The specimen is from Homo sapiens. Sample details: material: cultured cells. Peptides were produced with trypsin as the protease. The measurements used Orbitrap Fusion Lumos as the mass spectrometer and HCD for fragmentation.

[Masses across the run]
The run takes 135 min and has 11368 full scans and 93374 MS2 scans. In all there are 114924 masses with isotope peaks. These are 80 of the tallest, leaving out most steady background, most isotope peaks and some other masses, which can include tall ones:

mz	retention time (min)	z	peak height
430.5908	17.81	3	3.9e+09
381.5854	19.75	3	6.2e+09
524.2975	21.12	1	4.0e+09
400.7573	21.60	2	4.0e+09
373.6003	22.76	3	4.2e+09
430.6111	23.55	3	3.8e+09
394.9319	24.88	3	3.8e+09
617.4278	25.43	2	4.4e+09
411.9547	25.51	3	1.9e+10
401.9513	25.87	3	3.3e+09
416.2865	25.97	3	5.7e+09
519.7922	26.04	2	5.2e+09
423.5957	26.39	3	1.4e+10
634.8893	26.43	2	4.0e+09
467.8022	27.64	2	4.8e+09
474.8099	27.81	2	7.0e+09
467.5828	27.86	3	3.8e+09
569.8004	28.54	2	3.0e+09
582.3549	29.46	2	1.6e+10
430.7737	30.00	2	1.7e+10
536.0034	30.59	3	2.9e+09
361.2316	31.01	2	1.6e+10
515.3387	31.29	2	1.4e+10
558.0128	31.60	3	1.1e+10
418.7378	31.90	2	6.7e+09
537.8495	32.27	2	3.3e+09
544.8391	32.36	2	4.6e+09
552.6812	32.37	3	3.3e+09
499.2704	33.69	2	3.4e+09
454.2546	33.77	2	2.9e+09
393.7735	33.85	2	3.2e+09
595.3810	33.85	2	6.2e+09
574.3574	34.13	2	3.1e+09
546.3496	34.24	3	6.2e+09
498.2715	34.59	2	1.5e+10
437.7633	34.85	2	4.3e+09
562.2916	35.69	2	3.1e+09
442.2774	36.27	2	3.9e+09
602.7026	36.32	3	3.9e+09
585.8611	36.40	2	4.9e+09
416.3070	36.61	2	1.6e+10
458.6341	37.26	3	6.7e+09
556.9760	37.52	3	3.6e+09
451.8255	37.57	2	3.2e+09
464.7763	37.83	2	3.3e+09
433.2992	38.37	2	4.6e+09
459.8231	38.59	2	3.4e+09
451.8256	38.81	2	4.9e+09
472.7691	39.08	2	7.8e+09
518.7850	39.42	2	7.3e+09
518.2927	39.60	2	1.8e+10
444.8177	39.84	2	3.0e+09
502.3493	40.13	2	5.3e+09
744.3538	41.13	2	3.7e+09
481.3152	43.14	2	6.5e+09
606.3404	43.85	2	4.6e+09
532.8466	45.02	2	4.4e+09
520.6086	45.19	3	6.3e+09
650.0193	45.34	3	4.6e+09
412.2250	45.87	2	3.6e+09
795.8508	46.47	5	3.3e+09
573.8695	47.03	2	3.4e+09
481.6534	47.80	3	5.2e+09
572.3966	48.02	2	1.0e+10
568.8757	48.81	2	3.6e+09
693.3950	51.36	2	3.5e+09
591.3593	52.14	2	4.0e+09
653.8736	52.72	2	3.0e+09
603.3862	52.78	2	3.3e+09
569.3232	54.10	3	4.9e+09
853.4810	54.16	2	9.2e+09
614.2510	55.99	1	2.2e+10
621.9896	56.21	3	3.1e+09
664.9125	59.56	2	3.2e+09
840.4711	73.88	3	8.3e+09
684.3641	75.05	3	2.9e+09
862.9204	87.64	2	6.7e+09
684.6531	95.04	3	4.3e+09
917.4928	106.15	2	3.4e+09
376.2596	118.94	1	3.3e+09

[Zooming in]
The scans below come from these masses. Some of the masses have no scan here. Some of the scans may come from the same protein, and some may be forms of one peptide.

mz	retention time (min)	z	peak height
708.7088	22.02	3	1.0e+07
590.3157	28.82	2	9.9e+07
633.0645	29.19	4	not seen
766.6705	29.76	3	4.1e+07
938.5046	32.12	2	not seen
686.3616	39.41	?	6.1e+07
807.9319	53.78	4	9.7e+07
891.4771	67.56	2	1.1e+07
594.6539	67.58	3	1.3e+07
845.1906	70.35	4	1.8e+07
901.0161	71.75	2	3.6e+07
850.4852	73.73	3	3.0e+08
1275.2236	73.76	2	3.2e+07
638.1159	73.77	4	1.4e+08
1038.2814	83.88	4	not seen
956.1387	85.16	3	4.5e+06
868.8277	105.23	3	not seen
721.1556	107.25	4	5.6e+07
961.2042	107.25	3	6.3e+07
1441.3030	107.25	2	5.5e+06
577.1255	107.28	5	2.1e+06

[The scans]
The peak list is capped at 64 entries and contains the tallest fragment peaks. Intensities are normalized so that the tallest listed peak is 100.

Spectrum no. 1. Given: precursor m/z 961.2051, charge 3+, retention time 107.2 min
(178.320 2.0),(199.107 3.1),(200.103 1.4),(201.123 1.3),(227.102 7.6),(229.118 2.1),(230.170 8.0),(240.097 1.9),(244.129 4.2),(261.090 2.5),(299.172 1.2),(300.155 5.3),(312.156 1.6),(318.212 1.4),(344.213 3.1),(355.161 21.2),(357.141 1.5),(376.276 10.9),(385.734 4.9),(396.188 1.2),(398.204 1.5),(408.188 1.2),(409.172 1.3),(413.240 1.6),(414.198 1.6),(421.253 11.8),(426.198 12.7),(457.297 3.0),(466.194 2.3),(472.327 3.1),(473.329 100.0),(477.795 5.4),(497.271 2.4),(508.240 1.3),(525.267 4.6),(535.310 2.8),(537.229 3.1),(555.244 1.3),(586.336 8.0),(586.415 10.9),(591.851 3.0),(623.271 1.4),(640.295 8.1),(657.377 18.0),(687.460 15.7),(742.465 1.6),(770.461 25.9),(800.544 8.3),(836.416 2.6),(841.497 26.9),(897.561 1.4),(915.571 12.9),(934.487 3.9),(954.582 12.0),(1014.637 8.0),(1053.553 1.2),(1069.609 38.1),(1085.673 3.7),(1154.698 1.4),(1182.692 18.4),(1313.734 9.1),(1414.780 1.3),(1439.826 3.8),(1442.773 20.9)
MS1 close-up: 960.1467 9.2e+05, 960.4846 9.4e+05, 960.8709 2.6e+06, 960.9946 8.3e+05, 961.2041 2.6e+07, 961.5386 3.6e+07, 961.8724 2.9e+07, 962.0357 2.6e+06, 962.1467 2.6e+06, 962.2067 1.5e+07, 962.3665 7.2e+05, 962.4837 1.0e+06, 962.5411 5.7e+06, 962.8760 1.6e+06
ID: [TMT6plex]-NLEALALDLMEPEQAVDLTLPK[TMT6plex]
Posterior probability: 99%
Other candidates: none in contention
Labelled peaks:
376.276  y1
473.329  y2
586.415  y3
687.460  y4
800.544  y5
915.571  y6
1014.637  y7
1085.673  y8
1439.826  y11
344.213  b1
457.297  b2
586.336  b3
657.377  b4
770.461  b5
841.497  b6
954.582  b7
1069.609  b8
1182.692  b9
1313.734  b10
1442.773  b11
897.561  y6-H2O
742.465  a5
1154.698  a9
1414.780  a11
199.107  int EP-CO
200.103  int QA
201.123  int LD-CO
227.102  int EP
229.118  int LD
261.090  int ME
299.172  int QAV
300.155  int ALD
355.161  int PEQ
413.240  int LALD
414.198  int QAVD
426.198  int PEQA
525.267  int PEQAV
640.295  int PEQAVD
230.170  tag ion

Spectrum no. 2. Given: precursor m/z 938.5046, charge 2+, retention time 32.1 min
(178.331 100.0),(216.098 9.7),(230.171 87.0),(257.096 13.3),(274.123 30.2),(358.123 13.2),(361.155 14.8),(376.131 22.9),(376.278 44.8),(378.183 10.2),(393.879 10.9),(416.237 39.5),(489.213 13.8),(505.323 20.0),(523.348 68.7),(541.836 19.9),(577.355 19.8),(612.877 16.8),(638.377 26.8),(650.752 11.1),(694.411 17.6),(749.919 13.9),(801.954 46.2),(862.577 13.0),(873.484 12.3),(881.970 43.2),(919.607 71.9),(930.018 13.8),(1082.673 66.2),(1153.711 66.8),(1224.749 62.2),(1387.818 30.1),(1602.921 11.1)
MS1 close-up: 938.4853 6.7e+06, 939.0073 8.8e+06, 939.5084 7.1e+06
ID: IC[Carbamidomethyl]SQYAAYGK[TMT6plex]EK[TMT6plex]
Posterior probability: 99%
Other candidates: none in contention
Labelled peaks:
376.278  y1
505.323  y2
862.577  y3
919.607  y4
1082.673  y5
1153.711  y6
577.355  y6²⁺
1224.749  y7
612.877  y7²⁺
1387.818  y8
694.411  y8²⁺
1602.921  y10
801.954  y10²⁺
881.970  y11²⁺
274.123  b2
361.155  b3
489.213  b4
749.919  y9-NH3²⁺
930.018  p-NH3²⁺
216.098  int SQ
358.123  int C[Carbamidomethyl]SQ-H2O
376.131  int C[Carbamidomethyl]SQ
230.171  tag ion

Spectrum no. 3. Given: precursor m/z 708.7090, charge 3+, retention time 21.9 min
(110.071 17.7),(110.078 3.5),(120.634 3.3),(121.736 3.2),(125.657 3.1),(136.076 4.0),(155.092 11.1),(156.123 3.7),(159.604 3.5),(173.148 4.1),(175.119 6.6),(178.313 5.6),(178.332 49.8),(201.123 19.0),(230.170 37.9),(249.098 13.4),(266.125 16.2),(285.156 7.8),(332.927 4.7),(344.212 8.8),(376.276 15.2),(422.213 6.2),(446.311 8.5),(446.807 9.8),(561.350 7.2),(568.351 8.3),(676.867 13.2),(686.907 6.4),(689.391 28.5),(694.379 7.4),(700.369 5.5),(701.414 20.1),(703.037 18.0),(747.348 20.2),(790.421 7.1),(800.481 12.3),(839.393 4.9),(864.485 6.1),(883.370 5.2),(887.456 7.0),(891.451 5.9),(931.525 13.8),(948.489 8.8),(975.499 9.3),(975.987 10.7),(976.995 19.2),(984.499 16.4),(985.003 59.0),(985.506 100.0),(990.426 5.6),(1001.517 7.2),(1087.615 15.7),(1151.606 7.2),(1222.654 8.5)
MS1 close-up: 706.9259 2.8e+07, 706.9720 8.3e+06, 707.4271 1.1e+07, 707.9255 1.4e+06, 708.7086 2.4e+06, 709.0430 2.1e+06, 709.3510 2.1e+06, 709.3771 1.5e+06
ID: [TMT6plex]-NSNSDGGEGGEGTK[TMT6plex]K[TMT6plex]
Posterior probability: 85%
Other candidates: none in contention
Labelled peaks:
376.276  y1
689.391  y10²⁺
790.421  y12²⁺
344.212  b1
747.348  b5
990.426  b8
703.037  p-NH3³⁺
230.170  tag ion

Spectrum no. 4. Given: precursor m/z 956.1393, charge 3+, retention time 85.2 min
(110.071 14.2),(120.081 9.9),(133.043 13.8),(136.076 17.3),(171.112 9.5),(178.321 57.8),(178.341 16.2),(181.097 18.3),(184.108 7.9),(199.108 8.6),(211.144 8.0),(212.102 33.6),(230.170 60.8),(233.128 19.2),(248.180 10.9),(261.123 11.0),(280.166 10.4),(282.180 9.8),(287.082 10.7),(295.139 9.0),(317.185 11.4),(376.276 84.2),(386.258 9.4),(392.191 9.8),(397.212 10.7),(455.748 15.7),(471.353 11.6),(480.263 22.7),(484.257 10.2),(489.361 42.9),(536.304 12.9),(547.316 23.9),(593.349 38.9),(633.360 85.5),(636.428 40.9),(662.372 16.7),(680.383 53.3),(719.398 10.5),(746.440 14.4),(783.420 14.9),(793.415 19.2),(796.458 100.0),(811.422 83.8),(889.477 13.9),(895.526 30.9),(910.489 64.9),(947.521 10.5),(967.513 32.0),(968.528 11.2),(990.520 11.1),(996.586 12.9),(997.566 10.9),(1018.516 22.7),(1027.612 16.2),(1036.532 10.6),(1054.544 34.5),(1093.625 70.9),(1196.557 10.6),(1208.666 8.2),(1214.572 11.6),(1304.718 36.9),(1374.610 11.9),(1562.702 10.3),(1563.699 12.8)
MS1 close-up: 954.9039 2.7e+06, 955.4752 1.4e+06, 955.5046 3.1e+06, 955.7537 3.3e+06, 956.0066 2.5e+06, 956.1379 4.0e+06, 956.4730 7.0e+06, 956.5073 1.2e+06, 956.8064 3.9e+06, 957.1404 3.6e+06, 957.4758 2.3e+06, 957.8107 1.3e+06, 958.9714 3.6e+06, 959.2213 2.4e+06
ID: [TMT6plex]-SYLSMVGSC[Carbamidomethyl]C[Carbamidomethyl]TSPNPTVC[Carbamidomethyl]FLK[TMT6plex]
Posterior probability: 99%
Other candidates: none in contention
Labelled peaks:
376.276  y1
489.361  y2
636.428  y3
796.458  y4
895.526  y5
1093.625  y7
547.316  y7²⁺
1304.718  y9
480.263  b2
593.349  b3
680.383  b4
811.422  b5
910.489  b6
967.513  b7
1054.544  b8
1214.572  b9
1374.610  b10
471.353  y2-H2O
662.372  b4-H2O
793.415  b5-H2O
1036.532  b8-H2O
1196.557  b9-H2O
171.112  int PT-CO
181.097  int PT-H2O
184.108  int PN-CO
199.108  int PT
212.102  int PN
120.081  imm(F)
133.043  imm(C(cam))
136.076  imm(Y)
230.170  tag ion

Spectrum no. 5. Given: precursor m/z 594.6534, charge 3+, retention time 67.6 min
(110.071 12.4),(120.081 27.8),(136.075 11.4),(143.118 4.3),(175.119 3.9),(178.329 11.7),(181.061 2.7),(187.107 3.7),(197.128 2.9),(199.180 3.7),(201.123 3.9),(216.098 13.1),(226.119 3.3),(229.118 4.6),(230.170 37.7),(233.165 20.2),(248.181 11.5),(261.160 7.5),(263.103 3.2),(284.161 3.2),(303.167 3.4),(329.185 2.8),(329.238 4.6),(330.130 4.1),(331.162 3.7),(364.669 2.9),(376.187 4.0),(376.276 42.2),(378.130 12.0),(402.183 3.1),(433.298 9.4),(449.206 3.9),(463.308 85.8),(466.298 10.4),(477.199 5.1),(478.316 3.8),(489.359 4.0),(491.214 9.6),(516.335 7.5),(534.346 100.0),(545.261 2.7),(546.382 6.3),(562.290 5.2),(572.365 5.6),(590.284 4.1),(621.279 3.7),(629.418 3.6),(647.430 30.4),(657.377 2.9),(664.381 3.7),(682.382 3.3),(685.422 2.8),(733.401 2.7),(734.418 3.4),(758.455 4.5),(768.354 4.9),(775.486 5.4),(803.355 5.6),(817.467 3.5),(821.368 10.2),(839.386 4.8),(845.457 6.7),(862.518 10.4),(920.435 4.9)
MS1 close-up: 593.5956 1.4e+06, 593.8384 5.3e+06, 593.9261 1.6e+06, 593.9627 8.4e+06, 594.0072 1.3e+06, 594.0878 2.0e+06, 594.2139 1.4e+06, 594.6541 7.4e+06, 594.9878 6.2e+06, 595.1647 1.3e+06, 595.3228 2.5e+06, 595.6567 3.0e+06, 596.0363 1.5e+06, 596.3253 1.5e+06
ID: IFDDVSSGVSQLASK[TMT6plex]
Posterior probability: 99%
Other candidates: none in contention
Labelled peaks:
376.276  y1
463.308  y2
534.346  y3
647.430  y4
775.486  y5
862.518  y6
261.160  b2
376.187  b3
491.214  b4
590.284  b5
821.368  b8
920.435  b9
516.335  y3-H2O
629.418  y4-H2O
758.455  y5-NH3
803.355  b8-H2O
233.165  a2
562.290  a5
187.107  int VS
216.098  int SQ
263.103  int FD
329.185  int SQL
330.130  int DDV
331.162  int VSSG
378.130  int FDD
477.199  int FDDV
120.081  imm(F)
230.170  tag ion

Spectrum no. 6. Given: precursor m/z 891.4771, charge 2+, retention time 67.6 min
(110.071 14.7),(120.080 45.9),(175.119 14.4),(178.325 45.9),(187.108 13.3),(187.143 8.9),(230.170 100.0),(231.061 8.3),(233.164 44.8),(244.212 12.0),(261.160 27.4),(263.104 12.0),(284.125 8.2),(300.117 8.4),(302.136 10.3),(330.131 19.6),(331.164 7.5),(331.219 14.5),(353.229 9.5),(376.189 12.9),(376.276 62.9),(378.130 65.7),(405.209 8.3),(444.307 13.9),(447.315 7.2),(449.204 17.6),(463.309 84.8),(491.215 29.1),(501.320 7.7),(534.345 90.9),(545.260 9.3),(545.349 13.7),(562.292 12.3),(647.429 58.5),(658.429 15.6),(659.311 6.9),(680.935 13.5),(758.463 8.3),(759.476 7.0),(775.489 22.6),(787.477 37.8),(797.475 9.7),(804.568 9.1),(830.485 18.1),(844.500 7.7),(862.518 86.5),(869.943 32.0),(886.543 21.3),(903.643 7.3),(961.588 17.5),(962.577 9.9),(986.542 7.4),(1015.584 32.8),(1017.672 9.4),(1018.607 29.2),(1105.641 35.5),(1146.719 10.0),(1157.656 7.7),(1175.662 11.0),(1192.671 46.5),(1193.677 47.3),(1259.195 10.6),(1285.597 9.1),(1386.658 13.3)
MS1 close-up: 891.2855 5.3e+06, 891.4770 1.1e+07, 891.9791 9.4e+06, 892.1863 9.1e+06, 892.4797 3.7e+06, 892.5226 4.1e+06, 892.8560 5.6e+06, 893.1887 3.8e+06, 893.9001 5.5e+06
Same neutral mass as scan 5, in a different charge state and at about the same time. Shared peaks include scan 5's b3, b4, y1, y2, y3, y4, y5 and y6.
ID: IFDDVSSGVSQLASK[TMT6plex]
Posterior probability: 99%
Other candidates: none in contention
Labelled peaks:
376.276  y1
463.309  y2
534.345  y3
647.429  y4
775.489  y5
862.518  y6
961.588  y7
1018.607  y8
1105.641  y9
1192.671  y10
261.160  b2
376.189  b3
491.215  b4
758.463  y5-NH3
233.164  a2
187.108  int VS
231.061  int DD
263.104  int FD
284.125  int DVS-H2O
302.136  int DVS
330.131  int DDV
331.164  int VSSG
378.130  int FDD
120.080  imm(F)
230.170  tag ion
1193.677  y10 13C

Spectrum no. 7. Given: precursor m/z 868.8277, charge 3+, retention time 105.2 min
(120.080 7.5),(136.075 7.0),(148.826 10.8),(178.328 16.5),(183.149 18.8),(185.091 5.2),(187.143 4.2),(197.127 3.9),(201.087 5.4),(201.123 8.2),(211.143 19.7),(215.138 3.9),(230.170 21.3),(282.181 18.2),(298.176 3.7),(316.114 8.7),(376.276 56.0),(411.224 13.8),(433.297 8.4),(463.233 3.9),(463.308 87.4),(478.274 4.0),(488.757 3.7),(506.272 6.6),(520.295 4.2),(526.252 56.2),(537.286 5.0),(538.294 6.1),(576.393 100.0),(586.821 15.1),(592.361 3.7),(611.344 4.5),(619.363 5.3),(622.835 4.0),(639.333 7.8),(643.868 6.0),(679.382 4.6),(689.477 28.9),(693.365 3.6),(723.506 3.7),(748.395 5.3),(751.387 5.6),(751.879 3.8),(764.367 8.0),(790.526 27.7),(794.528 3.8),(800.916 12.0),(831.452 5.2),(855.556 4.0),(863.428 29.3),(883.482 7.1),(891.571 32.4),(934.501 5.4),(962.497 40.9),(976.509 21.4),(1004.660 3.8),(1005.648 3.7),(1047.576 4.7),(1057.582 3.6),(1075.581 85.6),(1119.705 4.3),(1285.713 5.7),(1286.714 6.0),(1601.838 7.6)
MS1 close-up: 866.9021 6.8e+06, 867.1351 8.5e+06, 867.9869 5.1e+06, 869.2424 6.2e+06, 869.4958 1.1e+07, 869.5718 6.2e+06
ID: VPTAHLEDVLPLAEDITTILSK[TMT6plex]
Posterior probability: 99%
Other candidates: none in contention
Labelled peaks:
376.276  y1
463.308  y2
576.393  y3
689.477  y4
790.526  y5
891.571  y6
1004.660  y7
197.127  b2
298.176  b3
506.272  b5
619.363  b6
748.395  b7
863.428  b8
962.497  b9
1075.581  b10
538.294  b10²⁺
586.821  b11²⁺
1285.713  b12
800.916  b15²⁺
478.274  a5
934.501  a9
183.149  int LP-CO
187.143  int IT-CO
201.087  int AE
201.123  int LS
211.143  int LP
215.138  int IT
282.181  int PLA
316.114  int AED
411.224  int PLAE
526.252  int PLAED
639.333  int PLAEDI
230.170  tag ion
1286.714  b12 13C

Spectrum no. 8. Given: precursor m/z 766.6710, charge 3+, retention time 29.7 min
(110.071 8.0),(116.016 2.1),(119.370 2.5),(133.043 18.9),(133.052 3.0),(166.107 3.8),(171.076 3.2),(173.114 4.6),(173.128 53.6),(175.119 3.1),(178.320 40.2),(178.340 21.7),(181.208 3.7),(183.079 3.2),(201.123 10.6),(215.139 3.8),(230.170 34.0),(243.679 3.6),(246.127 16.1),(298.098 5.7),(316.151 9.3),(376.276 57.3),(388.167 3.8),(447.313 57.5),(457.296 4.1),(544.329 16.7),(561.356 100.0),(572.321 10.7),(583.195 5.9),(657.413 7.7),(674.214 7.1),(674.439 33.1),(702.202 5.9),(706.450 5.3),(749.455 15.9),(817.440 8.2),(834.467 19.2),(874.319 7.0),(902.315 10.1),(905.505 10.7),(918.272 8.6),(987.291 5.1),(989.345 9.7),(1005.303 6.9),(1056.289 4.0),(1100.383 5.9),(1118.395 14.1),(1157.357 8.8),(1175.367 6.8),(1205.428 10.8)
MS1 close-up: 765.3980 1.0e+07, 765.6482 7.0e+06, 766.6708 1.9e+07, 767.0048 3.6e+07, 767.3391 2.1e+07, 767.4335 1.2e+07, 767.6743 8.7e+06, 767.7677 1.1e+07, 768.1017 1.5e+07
ID: SLDEC[Carbamidomethyl]C[Carbamidomethyl]HSESSTAC[Carbamidomethyl]LNAK[TMT6plex]
Posterior probability: 99%
Other candidates: none in contention
Labelled peaks:
376.276  y1
447.313  y2
561.356  y3
674.439  y4
834.467  y5
905.505  y6
201.123  b2
316.151  b3
902.315  b7
989.345  b8
1118.395  b9
1205.428  b10
544.329  y3-NH3
657.413  y4-NH3
817.440  y5-NH3
1100.383  b9-H2O
173.128  a2
874.319  a7
298.098  int C[Carbamidomethyl]H
388.167  int C[Carbamidomethyl]LN
110.071  imm(H)
133.043  imm(C(cam))
230.170  tag ion

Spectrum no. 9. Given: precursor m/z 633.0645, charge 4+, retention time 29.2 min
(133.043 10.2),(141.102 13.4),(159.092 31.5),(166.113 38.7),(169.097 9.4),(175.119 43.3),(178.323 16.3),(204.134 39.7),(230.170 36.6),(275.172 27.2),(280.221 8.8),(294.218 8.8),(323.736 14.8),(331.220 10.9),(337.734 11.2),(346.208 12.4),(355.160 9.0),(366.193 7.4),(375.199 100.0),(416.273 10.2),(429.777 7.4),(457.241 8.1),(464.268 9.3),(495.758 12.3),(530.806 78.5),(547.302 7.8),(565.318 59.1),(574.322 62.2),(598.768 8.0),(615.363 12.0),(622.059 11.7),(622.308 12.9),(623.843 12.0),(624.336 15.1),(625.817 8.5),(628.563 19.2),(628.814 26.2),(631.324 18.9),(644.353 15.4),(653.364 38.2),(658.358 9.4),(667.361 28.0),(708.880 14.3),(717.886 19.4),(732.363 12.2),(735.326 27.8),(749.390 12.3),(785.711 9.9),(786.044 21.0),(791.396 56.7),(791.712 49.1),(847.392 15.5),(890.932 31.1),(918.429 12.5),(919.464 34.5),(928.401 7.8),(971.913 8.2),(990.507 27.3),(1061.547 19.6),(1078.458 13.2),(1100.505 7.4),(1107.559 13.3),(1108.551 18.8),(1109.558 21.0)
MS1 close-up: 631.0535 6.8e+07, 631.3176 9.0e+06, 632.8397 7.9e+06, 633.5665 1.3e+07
ID: [TMT6plex]-K[TMT6plex]SPSSDSWTC[Carbamidomethyl]ADTSTERR
Posterior probability: 99%
Other candidates: none in contention
Labelled peaks:
175.119  y1
331.220  y2
166.113  y2²⁺
749.390  y6
375.199  y6²⁺
598.768  y10²⁺
735.326  y12²⁺
928.401  y16²⁺
971.913  y17²⁺
294.218  b1²⁺
337.734  b2²⁺
429.777  b4²⁺
530.806  b6²⁺
574.322  b7²⁺
667.361  b8²⁺
717.886  b9²⁺
890.932  b12²⁺
785.711  b17³⁺
732.363  y6-NH3
366.193  y6-H2O²⁺
847.392  y7-NH3
918.429  y8-NH3
1078.458  y9-NH3
565.318  b7-H2O²⁺
658.358  b8-H2O²⁺
708.880  b9-H2O²⁺
628.563  p-H2O⁴⁺
628.814  p-NH3⁴⁺
133.043  imm(C(cam))
159.092  imm(W)
230.170  tag ion
786.044  b17³⁺ 13C

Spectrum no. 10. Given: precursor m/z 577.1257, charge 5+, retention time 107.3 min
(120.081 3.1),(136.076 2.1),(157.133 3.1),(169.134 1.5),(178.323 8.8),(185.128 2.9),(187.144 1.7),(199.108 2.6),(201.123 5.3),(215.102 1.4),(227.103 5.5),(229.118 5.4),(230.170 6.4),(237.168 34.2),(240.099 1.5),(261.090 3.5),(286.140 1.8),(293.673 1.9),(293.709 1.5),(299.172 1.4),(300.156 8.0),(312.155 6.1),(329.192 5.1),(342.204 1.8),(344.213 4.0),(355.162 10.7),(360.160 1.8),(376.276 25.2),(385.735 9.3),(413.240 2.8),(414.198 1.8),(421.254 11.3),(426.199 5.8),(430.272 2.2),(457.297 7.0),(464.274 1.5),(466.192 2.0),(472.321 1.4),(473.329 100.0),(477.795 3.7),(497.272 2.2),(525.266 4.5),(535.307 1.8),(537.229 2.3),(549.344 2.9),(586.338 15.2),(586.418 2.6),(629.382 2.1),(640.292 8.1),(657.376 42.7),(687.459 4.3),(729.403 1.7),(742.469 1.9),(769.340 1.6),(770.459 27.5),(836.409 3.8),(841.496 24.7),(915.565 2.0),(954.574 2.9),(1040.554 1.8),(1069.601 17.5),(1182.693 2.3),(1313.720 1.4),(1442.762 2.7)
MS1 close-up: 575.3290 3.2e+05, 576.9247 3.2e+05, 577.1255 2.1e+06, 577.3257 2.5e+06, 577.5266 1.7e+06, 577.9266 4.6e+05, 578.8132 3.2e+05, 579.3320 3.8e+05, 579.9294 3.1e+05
The same neutral mass as scan 1, at another charge and at about the same time. Recurring here: scan 1's b9, b10, b11, y1, y2, y3, y4 and y6.
ID: [TMT6plex]-NLEALALDLMEPEQAVDLTLPK[TMT6plex]
Posterior probability: 99%
Other candidates: none in contention
Labelled peaks:
376.276  y1
473.329  y2
237.168  y2²⁺
586.418  y3
293.709  y3²⁺
687.459  y4
915.565  y6
344.213  b1
457.297  b2
586.338  b3
657.376  b4
770.459  b5
841.496  b6
954.574  b7
1069.601  b8
1182.693  b9
1313.720  b10
1442.762  b11
629.382  a4
742.469  a5
157.133  int AL-CO
185.128  int AL
199.108  int EP-CO
201.123  int LD-CO
215.102  int VD
227.103  int EP
229.118  int LD
261.090  int ME
286.140  int AVD
299.172  int QAV
300.156  int ALD
342.204  int LDL
355.162  int PEQ
360.160  int DLM
413.240  int LALD
414.198  int QAVD
426.199  int PEQA
525.266  int PEQAV
640.292  int PEQAVD
230.170  tag ion

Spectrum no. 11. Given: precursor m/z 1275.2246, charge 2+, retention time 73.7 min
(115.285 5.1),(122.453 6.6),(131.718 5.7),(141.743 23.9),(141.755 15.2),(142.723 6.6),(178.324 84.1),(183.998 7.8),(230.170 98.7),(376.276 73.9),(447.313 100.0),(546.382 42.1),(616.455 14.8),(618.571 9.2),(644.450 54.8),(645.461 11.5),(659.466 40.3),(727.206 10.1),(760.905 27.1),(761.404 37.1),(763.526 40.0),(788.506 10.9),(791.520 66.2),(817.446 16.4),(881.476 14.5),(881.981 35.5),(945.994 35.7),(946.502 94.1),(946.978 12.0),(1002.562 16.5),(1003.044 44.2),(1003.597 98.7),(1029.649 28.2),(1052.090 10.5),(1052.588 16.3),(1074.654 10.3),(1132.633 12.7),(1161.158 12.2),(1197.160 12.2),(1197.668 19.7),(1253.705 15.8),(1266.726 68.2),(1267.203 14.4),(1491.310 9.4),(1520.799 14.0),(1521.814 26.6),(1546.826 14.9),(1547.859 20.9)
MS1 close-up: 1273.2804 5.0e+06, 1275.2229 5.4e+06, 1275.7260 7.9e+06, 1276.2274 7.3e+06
ID: [TMT6plex]-GK[TMT6plex]FPDATETDLQELVAK[TMT6plex]
Posterior probability: 99%
Other candidates: none in contention
Labelled peaks:
376.276  y1
447.313  y2
546.382  y3
659.466  y4
788.506  y5
1029.649  y7
644.450  b2
791.520  b3
1003.597  b5
1520.799  b10
760.905  b10²⁺
817.446  b11²⁺
881.476  b12²⁺
945.994  b13²⁺
616.455  a2
763.526  a3
230.170  tag ion
761.404  b10²⁺ 13C

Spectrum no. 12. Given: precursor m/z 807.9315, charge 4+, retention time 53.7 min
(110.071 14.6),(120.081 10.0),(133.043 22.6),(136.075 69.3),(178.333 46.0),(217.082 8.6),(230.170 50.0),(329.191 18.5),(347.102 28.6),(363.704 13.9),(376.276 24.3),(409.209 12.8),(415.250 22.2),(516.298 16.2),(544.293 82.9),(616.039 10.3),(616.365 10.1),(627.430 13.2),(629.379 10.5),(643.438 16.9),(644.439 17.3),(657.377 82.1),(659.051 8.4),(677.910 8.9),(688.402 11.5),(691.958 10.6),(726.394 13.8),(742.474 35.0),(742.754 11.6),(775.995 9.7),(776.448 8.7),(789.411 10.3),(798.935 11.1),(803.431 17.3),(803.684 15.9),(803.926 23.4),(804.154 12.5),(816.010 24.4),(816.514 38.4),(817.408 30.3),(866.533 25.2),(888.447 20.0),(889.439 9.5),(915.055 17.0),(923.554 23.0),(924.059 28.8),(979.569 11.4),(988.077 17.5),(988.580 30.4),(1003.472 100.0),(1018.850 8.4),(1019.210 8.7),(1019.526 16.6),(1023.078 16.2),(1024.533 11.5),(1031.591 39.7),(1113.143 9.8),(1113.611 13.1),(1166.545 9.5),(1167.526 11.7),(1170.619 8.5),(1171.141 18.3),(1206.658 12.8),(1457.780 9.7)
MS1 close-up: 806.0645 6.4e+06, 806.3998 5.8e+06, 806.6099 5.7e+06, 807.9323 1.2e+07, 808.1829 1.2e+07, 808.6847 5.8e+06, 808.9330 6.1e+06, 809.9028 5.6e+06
ID: [TMT6plex]-GQELC[Carbamidomethyl]ADYSENTFTEYK[TMT6plex]K[TMT6plex]K[TMT6plex] at M+1
Posterior probability: 99%
Other candidates: none in contention
Labelled peaks:
376.276  y1
627.430  y4²⁺
691.958  y5²⁺
742.474  y6²⁺
816.010  y7²⁺
866.533  y8²⁺
923.554  y9²⁺
616.039  y9³⁺
988.077  y10²⁺
659.051  y10³⁺
1031.591  y11²⁺
415.250  b2
544.293  b3
657.377  b4
817.408  b5
888.447  b6
1003.472  b7
1166.545  b8
979.569  y10-NH3²⁺
1023.078  y11-NH3²⁺
516.298  a3
629.379  a4
789.411  a5
803.431  p-NH3⁴⁺
217.082  int SE
347.102  int C[Carbamidomethyl]AD
120.081  imm(F)
133.043  imm(C(cam))
136.075  imm(Y)
230.170  tag ion
803.684  p-NH3⁴⁺ 13C
816.514  y7²⁺ 13C
924.059  y9²⁺ 13C
988.580  y10²⁺ 13C

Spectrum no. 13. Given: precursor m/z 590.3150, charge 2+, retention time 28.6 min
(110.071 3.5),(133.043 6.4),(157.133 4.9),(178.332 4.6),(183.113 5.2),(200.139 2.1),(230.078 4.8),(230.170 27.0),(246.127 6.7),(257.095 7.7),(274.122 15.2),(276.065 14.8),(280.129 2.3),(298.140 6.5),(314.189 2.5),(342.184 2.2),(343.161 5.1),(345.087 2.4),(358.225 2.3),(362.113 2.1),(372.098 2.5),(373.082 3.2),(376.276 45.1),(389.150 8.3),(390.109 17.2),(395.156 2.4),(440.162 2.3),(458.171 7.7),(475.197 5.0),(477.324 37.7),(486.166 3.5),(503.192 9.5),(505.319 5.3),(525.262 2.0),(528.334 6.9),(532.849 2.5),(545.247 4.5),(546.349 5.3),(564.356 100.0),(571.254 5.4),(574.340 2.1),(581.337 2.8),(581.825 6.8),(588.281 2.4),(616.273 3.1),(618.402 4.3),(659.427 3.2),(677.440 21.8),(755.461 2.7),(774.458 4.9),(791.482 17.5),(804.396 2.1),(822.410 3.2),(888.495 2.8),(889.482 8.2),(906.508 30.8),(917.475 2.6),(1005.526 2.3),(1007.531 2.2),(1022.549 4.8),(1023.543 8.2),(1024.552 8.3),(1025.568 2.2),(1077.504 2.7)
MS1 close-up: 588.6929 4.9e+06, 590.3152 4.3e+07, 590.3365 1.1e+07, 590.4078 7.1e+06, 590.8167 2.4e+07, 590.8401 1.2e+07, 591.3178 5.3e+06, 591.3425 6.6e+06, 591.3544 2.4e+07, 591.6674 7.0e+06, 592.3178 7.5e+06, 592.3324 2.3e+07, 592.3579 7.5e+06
ID: LC[Carbamidomethyl]DNLSTK[TMT6plex]
Posterior probability: 99%
Other candidates: none in contention
Labelled peaks:
376.276  y1
477.324  y2
564.356  y3
677.440  y4
791.482  y5
906.508  y6
274.122  b2
389.150  b3
503.192  b4
616.273  b5
546.349  y3-H2O
659.427  y4-H2O
774.458  y5-NH3
888.495  y6-H2O
889.482  y6-NH3
525.262  y7-NH3²⁺
486.166  b4-NH3
246.127  a2
475.197  a4
588.281  a5
230.078  int DN
276.065  int C[Carbamidomethyl]D
343.161  int DNL
390.109  int C[Carbamidomethyl]DN
133.043  imm(C(cam))
230.170  tag ion

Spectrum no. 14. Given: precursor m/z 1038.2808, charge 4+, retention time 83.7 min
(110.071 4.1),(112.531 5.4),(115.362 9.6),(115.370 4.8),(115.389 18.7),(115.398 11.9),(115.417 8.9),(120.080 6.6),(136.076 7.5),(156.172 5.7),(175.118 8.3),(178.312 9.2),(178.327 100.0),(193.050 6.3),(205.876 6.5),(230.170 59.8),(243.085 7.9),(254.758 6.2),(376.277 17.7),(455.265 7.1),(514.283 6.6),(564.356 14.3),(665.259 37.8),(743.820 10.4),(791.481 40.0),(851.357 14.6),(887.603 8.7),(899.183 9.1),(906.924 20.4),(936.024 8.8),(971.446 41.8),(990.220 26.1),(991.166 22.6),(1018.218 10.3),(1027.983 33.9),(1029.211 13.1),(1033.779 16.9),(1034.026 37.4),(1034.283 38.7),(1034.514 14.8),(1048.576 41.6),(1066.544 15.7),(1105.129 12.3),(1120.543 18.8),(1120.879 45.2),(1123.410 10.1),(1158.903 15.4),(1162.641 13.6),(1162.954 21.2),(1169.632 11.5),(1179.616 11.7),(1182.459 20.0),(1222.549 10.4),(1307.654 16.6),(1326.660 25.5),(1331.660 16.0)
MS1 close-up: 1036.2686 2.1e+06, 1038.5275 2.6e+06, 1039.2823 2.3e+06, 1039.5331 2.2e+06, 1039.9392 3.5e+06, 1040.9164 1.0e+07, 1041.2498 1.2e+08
Relative to scan 13, this peptide measures about 2970.48 Da heavier. Recurring here: scan 13's y1, y3 and y5.
ID: [TMT6plex]-C[Carbamidomethyl]C[Carbamidomethyl]DSVSEDC[Carbamidomethyl]IK[TMT6plex]ELPEYAVK[TMT6plex]LC[Carbamidomethyl]DNLSTK[TMT6plex]
Posterior probability: 99%
Other candidates: none in contention
Labelled peaks:
376.277  y1
564.356  y3
791.481  y5
1066.544  y7
1179.616  y8
1048.576  y14²⁺
1105.129  y15²⁺
1169.632  y16²⁺
899.183  y17³⁺
990.220  y19³⁺
665.259  b3
851.357  b5
1182.459  b8
906.924  b11²⁺
971.446  b12²⁺
1027.983  b13²⁺
1222.549  b16²⁺
991.166  b19³⁺
1120.543  b22³⁺
1033.779  p-H2O⁴⁺
1034.026  p-NH3⁴⁺
136.076  imm(Y)
230.170  tag ion
1034.283  p-NH3⁴⁺ 13C
1120.879  b22³⁺ 13C

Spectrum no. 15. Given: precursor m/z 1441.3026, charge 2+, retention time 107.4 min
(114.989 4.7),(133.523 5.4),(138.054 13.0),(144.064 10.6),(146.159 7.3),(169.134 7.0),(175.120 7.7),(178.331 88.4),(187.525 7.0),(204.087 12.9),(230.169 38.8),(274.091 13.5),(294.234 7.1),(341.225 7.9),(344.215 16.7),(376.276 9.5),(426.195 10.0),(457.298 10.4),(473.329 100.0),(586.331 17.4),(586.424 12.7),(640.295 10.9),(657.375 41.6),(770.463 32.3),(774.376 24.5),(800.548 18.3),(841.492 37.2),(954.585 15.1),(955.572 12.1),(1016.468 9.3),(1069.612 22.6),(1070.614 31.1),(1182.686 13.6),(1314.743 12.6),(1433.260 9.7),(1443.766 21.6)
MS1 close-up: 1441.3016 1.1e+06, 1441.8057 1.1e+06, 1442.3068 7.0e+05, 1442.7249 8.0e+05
Same neutral mass as scan 10, at another charge and at about the same time. Shared peaks include that scan's b4, b5, b6, b7, b8, b9, y1 and y2.
ID: [TMT6plex]-NLEALALDLMEPEQAVDLTLPK[TMT6plex]
Posterior probability: 99%
Other candidates: none in contention
Labelled peaks:
376.276  y1
473.329  y2
800.548  y5
344.215  b1
457.298  b2
586.331  b3
657.375  b4
770.463  b5
841.492  b6
954.585  b7
1069.612  b8
1182.686  b9
640.295  int PEQAVD
230.169  tag ion

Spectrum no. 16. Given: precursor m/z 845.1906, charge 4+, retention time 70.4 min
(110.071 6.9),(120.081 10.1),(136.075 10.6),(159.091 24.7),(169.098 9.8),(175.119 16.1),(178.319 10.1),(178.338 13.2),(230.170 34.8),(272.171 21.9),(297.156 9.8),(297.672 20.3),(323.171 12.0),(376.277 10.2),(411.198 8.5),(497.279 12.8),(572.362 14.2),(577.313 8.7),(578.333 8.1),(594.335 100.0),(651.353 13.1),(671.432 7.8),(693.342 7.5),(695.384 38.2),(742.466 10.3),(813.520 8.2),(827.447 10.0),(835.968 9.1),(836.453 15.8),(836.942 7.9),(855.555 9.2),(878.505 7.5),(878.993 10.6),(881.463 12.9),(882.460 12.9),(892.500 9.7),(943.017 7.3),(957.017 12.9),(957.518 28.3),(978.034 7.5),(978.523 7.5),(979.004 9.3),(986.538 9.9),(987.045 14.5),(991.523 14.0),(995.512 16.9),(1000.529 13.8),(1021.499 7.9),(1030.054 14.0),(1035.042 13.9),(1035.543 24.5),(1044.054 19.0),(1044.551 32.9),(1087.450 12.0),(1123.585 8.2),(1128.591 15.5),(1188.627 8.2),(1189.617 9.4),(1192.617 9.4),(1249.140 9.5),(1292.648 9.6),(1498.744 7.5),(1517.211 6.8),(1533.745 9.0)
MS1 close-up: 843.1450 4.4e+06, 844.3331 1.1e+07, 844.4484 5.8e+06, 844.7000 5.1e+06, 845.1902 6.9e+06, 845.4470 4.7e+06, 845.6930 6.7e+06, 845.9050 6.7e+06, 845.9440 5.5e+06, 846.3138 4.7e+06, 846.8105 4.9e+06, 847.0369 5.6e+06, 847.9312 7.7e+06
ID: DK[TMT6plex]VVALAEGREWSLESSPAQNWTPPQPR
Posterior probability: 99%
Other candidates: none in contention
Labelled peaks:
175.119  y1
272.171  y2
497.279  y4
594.335  y5
297.672  y5²⁺
695.384  y6
881.463  y7
995.512  y8
572.362  b3
671.432  b4
742.466  b5
855.555  b6
835.968  b13²⁺
892.500  b14²⁺
957.017  b15²⁺
1000.529  b16²⁺
1044.054  b17²⁺
1249.140  b21²⁺
577.313  y5-NH3
827.447  b13-NH3²⁺
991.523  b16-H2O²⁺
1035.042  b17-H2O²⁺
1035.543  b17-NH3²⁺
169.098  int PA
297.156  int PAQ
323.171  int PPQ
411.198  int PAQN
159.091  imm(W)
230.170  tag ion
882.460  y7 13C
957.518  b15²⁺ 13C
1044.551  b17²⁺ 13C

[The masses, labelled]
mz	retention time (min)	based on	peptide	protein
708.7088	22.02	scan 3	[TMT6plex]-NSNSDGGEGGEGTK[TMT6plex]K[TMT6plex]	ARFGAP1
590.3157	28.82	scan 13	LC[Carbamidomethyl]DNLSTK[TMT6plex]	GC of Bos taurus, a contaminant
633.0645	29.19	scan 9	[TMT6plex]-K[TMT6plex]SPSSDSWTC[Carbamidomethyl]ADTSTERR	ARFGAP1
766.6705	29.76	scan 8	SLDEC[Carbamidomethyl]C[Carbamidomethyl]HSESSTAC[Carbamidomethyl]LNAK[TMT6plex]	GC of Bos taurus, a contaminant
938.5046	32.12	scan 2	IC[Carbamidomethyl]SQYAAYGK[TMT6plex]EK[TMT6plex]	GC of Bos taurus, a contaminant
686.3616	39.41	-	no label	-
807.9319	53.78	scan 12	[TMT6plex]-GQELC[Carbamidomethyl]ADYSENTFTEYK[TMT6plex]K[TMT6plex]K[TMT6plex] at M+1	GC of Bos taurus, a contaminant
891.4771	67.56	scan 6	IFDDVSSGVSQLASK[TMT6plex]	ARFGAP1
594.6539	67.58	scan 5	IFDDVSSGVSQLASK[TMT6plex]	ARFGAP1
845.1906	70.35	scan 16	DK[TMT6plex]VVALAEGREWSLESSPAQNWTPPQPR	ARFGAP1
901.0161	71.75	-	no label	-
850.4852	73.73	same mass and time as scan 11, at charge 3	[TMT6plex]-GK[TMT6plex]FPDATETDLQELVAK[TMT6plex]	GC of Bos taurus, a contaminant
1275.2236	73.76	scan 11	[TMT6plex]-GK[TMT6plex]FPDATETDLQELVAK[TMT6plex]	GC of Bos taurus, a contaminant
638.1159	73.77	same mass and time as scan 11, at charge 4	[TMT6plex]-GK[TMT6plex]FPDATETDLQELVAK[TMT6plex]	GC of Bos taurus, a contaminant
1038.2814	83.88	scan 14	[TMT6plex]-C[Carbamidomethyl]C[Carbamidomethyl]DSVSEDC[Carbamidomethyl]IK[TMT6plex]ELPEYAVK[TMT6plex]LC[Carbamidomethyl]DNLSTK[TMT6plex]	GC of Bos taurus, a contaminant
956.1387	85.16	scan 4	[TMT6plex]-SYLSMVGSC[Carbamidomethyl]C[Carbamidomethyl]TSPNPTVC[Carbamidomethyl]FLK[TMT6plex]	GC of Bos taurus, a contaminant
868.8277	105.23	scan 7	VPTAHLEDVLPLAEDITTILSK[TMT6plex]	GC of Bos taurus, a contaminant
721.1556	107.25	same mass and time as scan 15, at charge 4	[TMT6plex]-NLEALALDLMEPEQAVDLTLPK[TMT6plex]	XRCC6
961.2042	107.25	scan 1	[TMT6plex]-NLEALALDLMEPEQAVDLTLPK[TMT6plex]	XRCC6
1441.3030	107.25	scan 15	[TMT6plex]-NLEALALDLMEPEQAVDLTLPK[TMT6plex]	XRCC6
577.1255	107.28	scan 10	[TMT6plex]-NLEALALDLMEPEQAVDLTLPK[TMT6plex]	XRCC6

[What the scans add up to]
- Scans 2, 4, 7, 8, 11, 12, 13 and 14: 8 peptides of Vitamin D-binding protein (GC, Q3MHN5, Bos taurus), a common contaminant. These scans cover residues 181-201, 219-230, 243-291, 370-387, 402-420 and 427-443 of its 474 residues.
- Scans 3, 5, 6, 9 and 16: 4 peptides of ADP-ribosylation factor GTPase-activating protein 1 (ARFGAP1, Q8N6T3). These scans cover residues 113-140, 264-278, 342-359 and 375-389 of its 406 residues.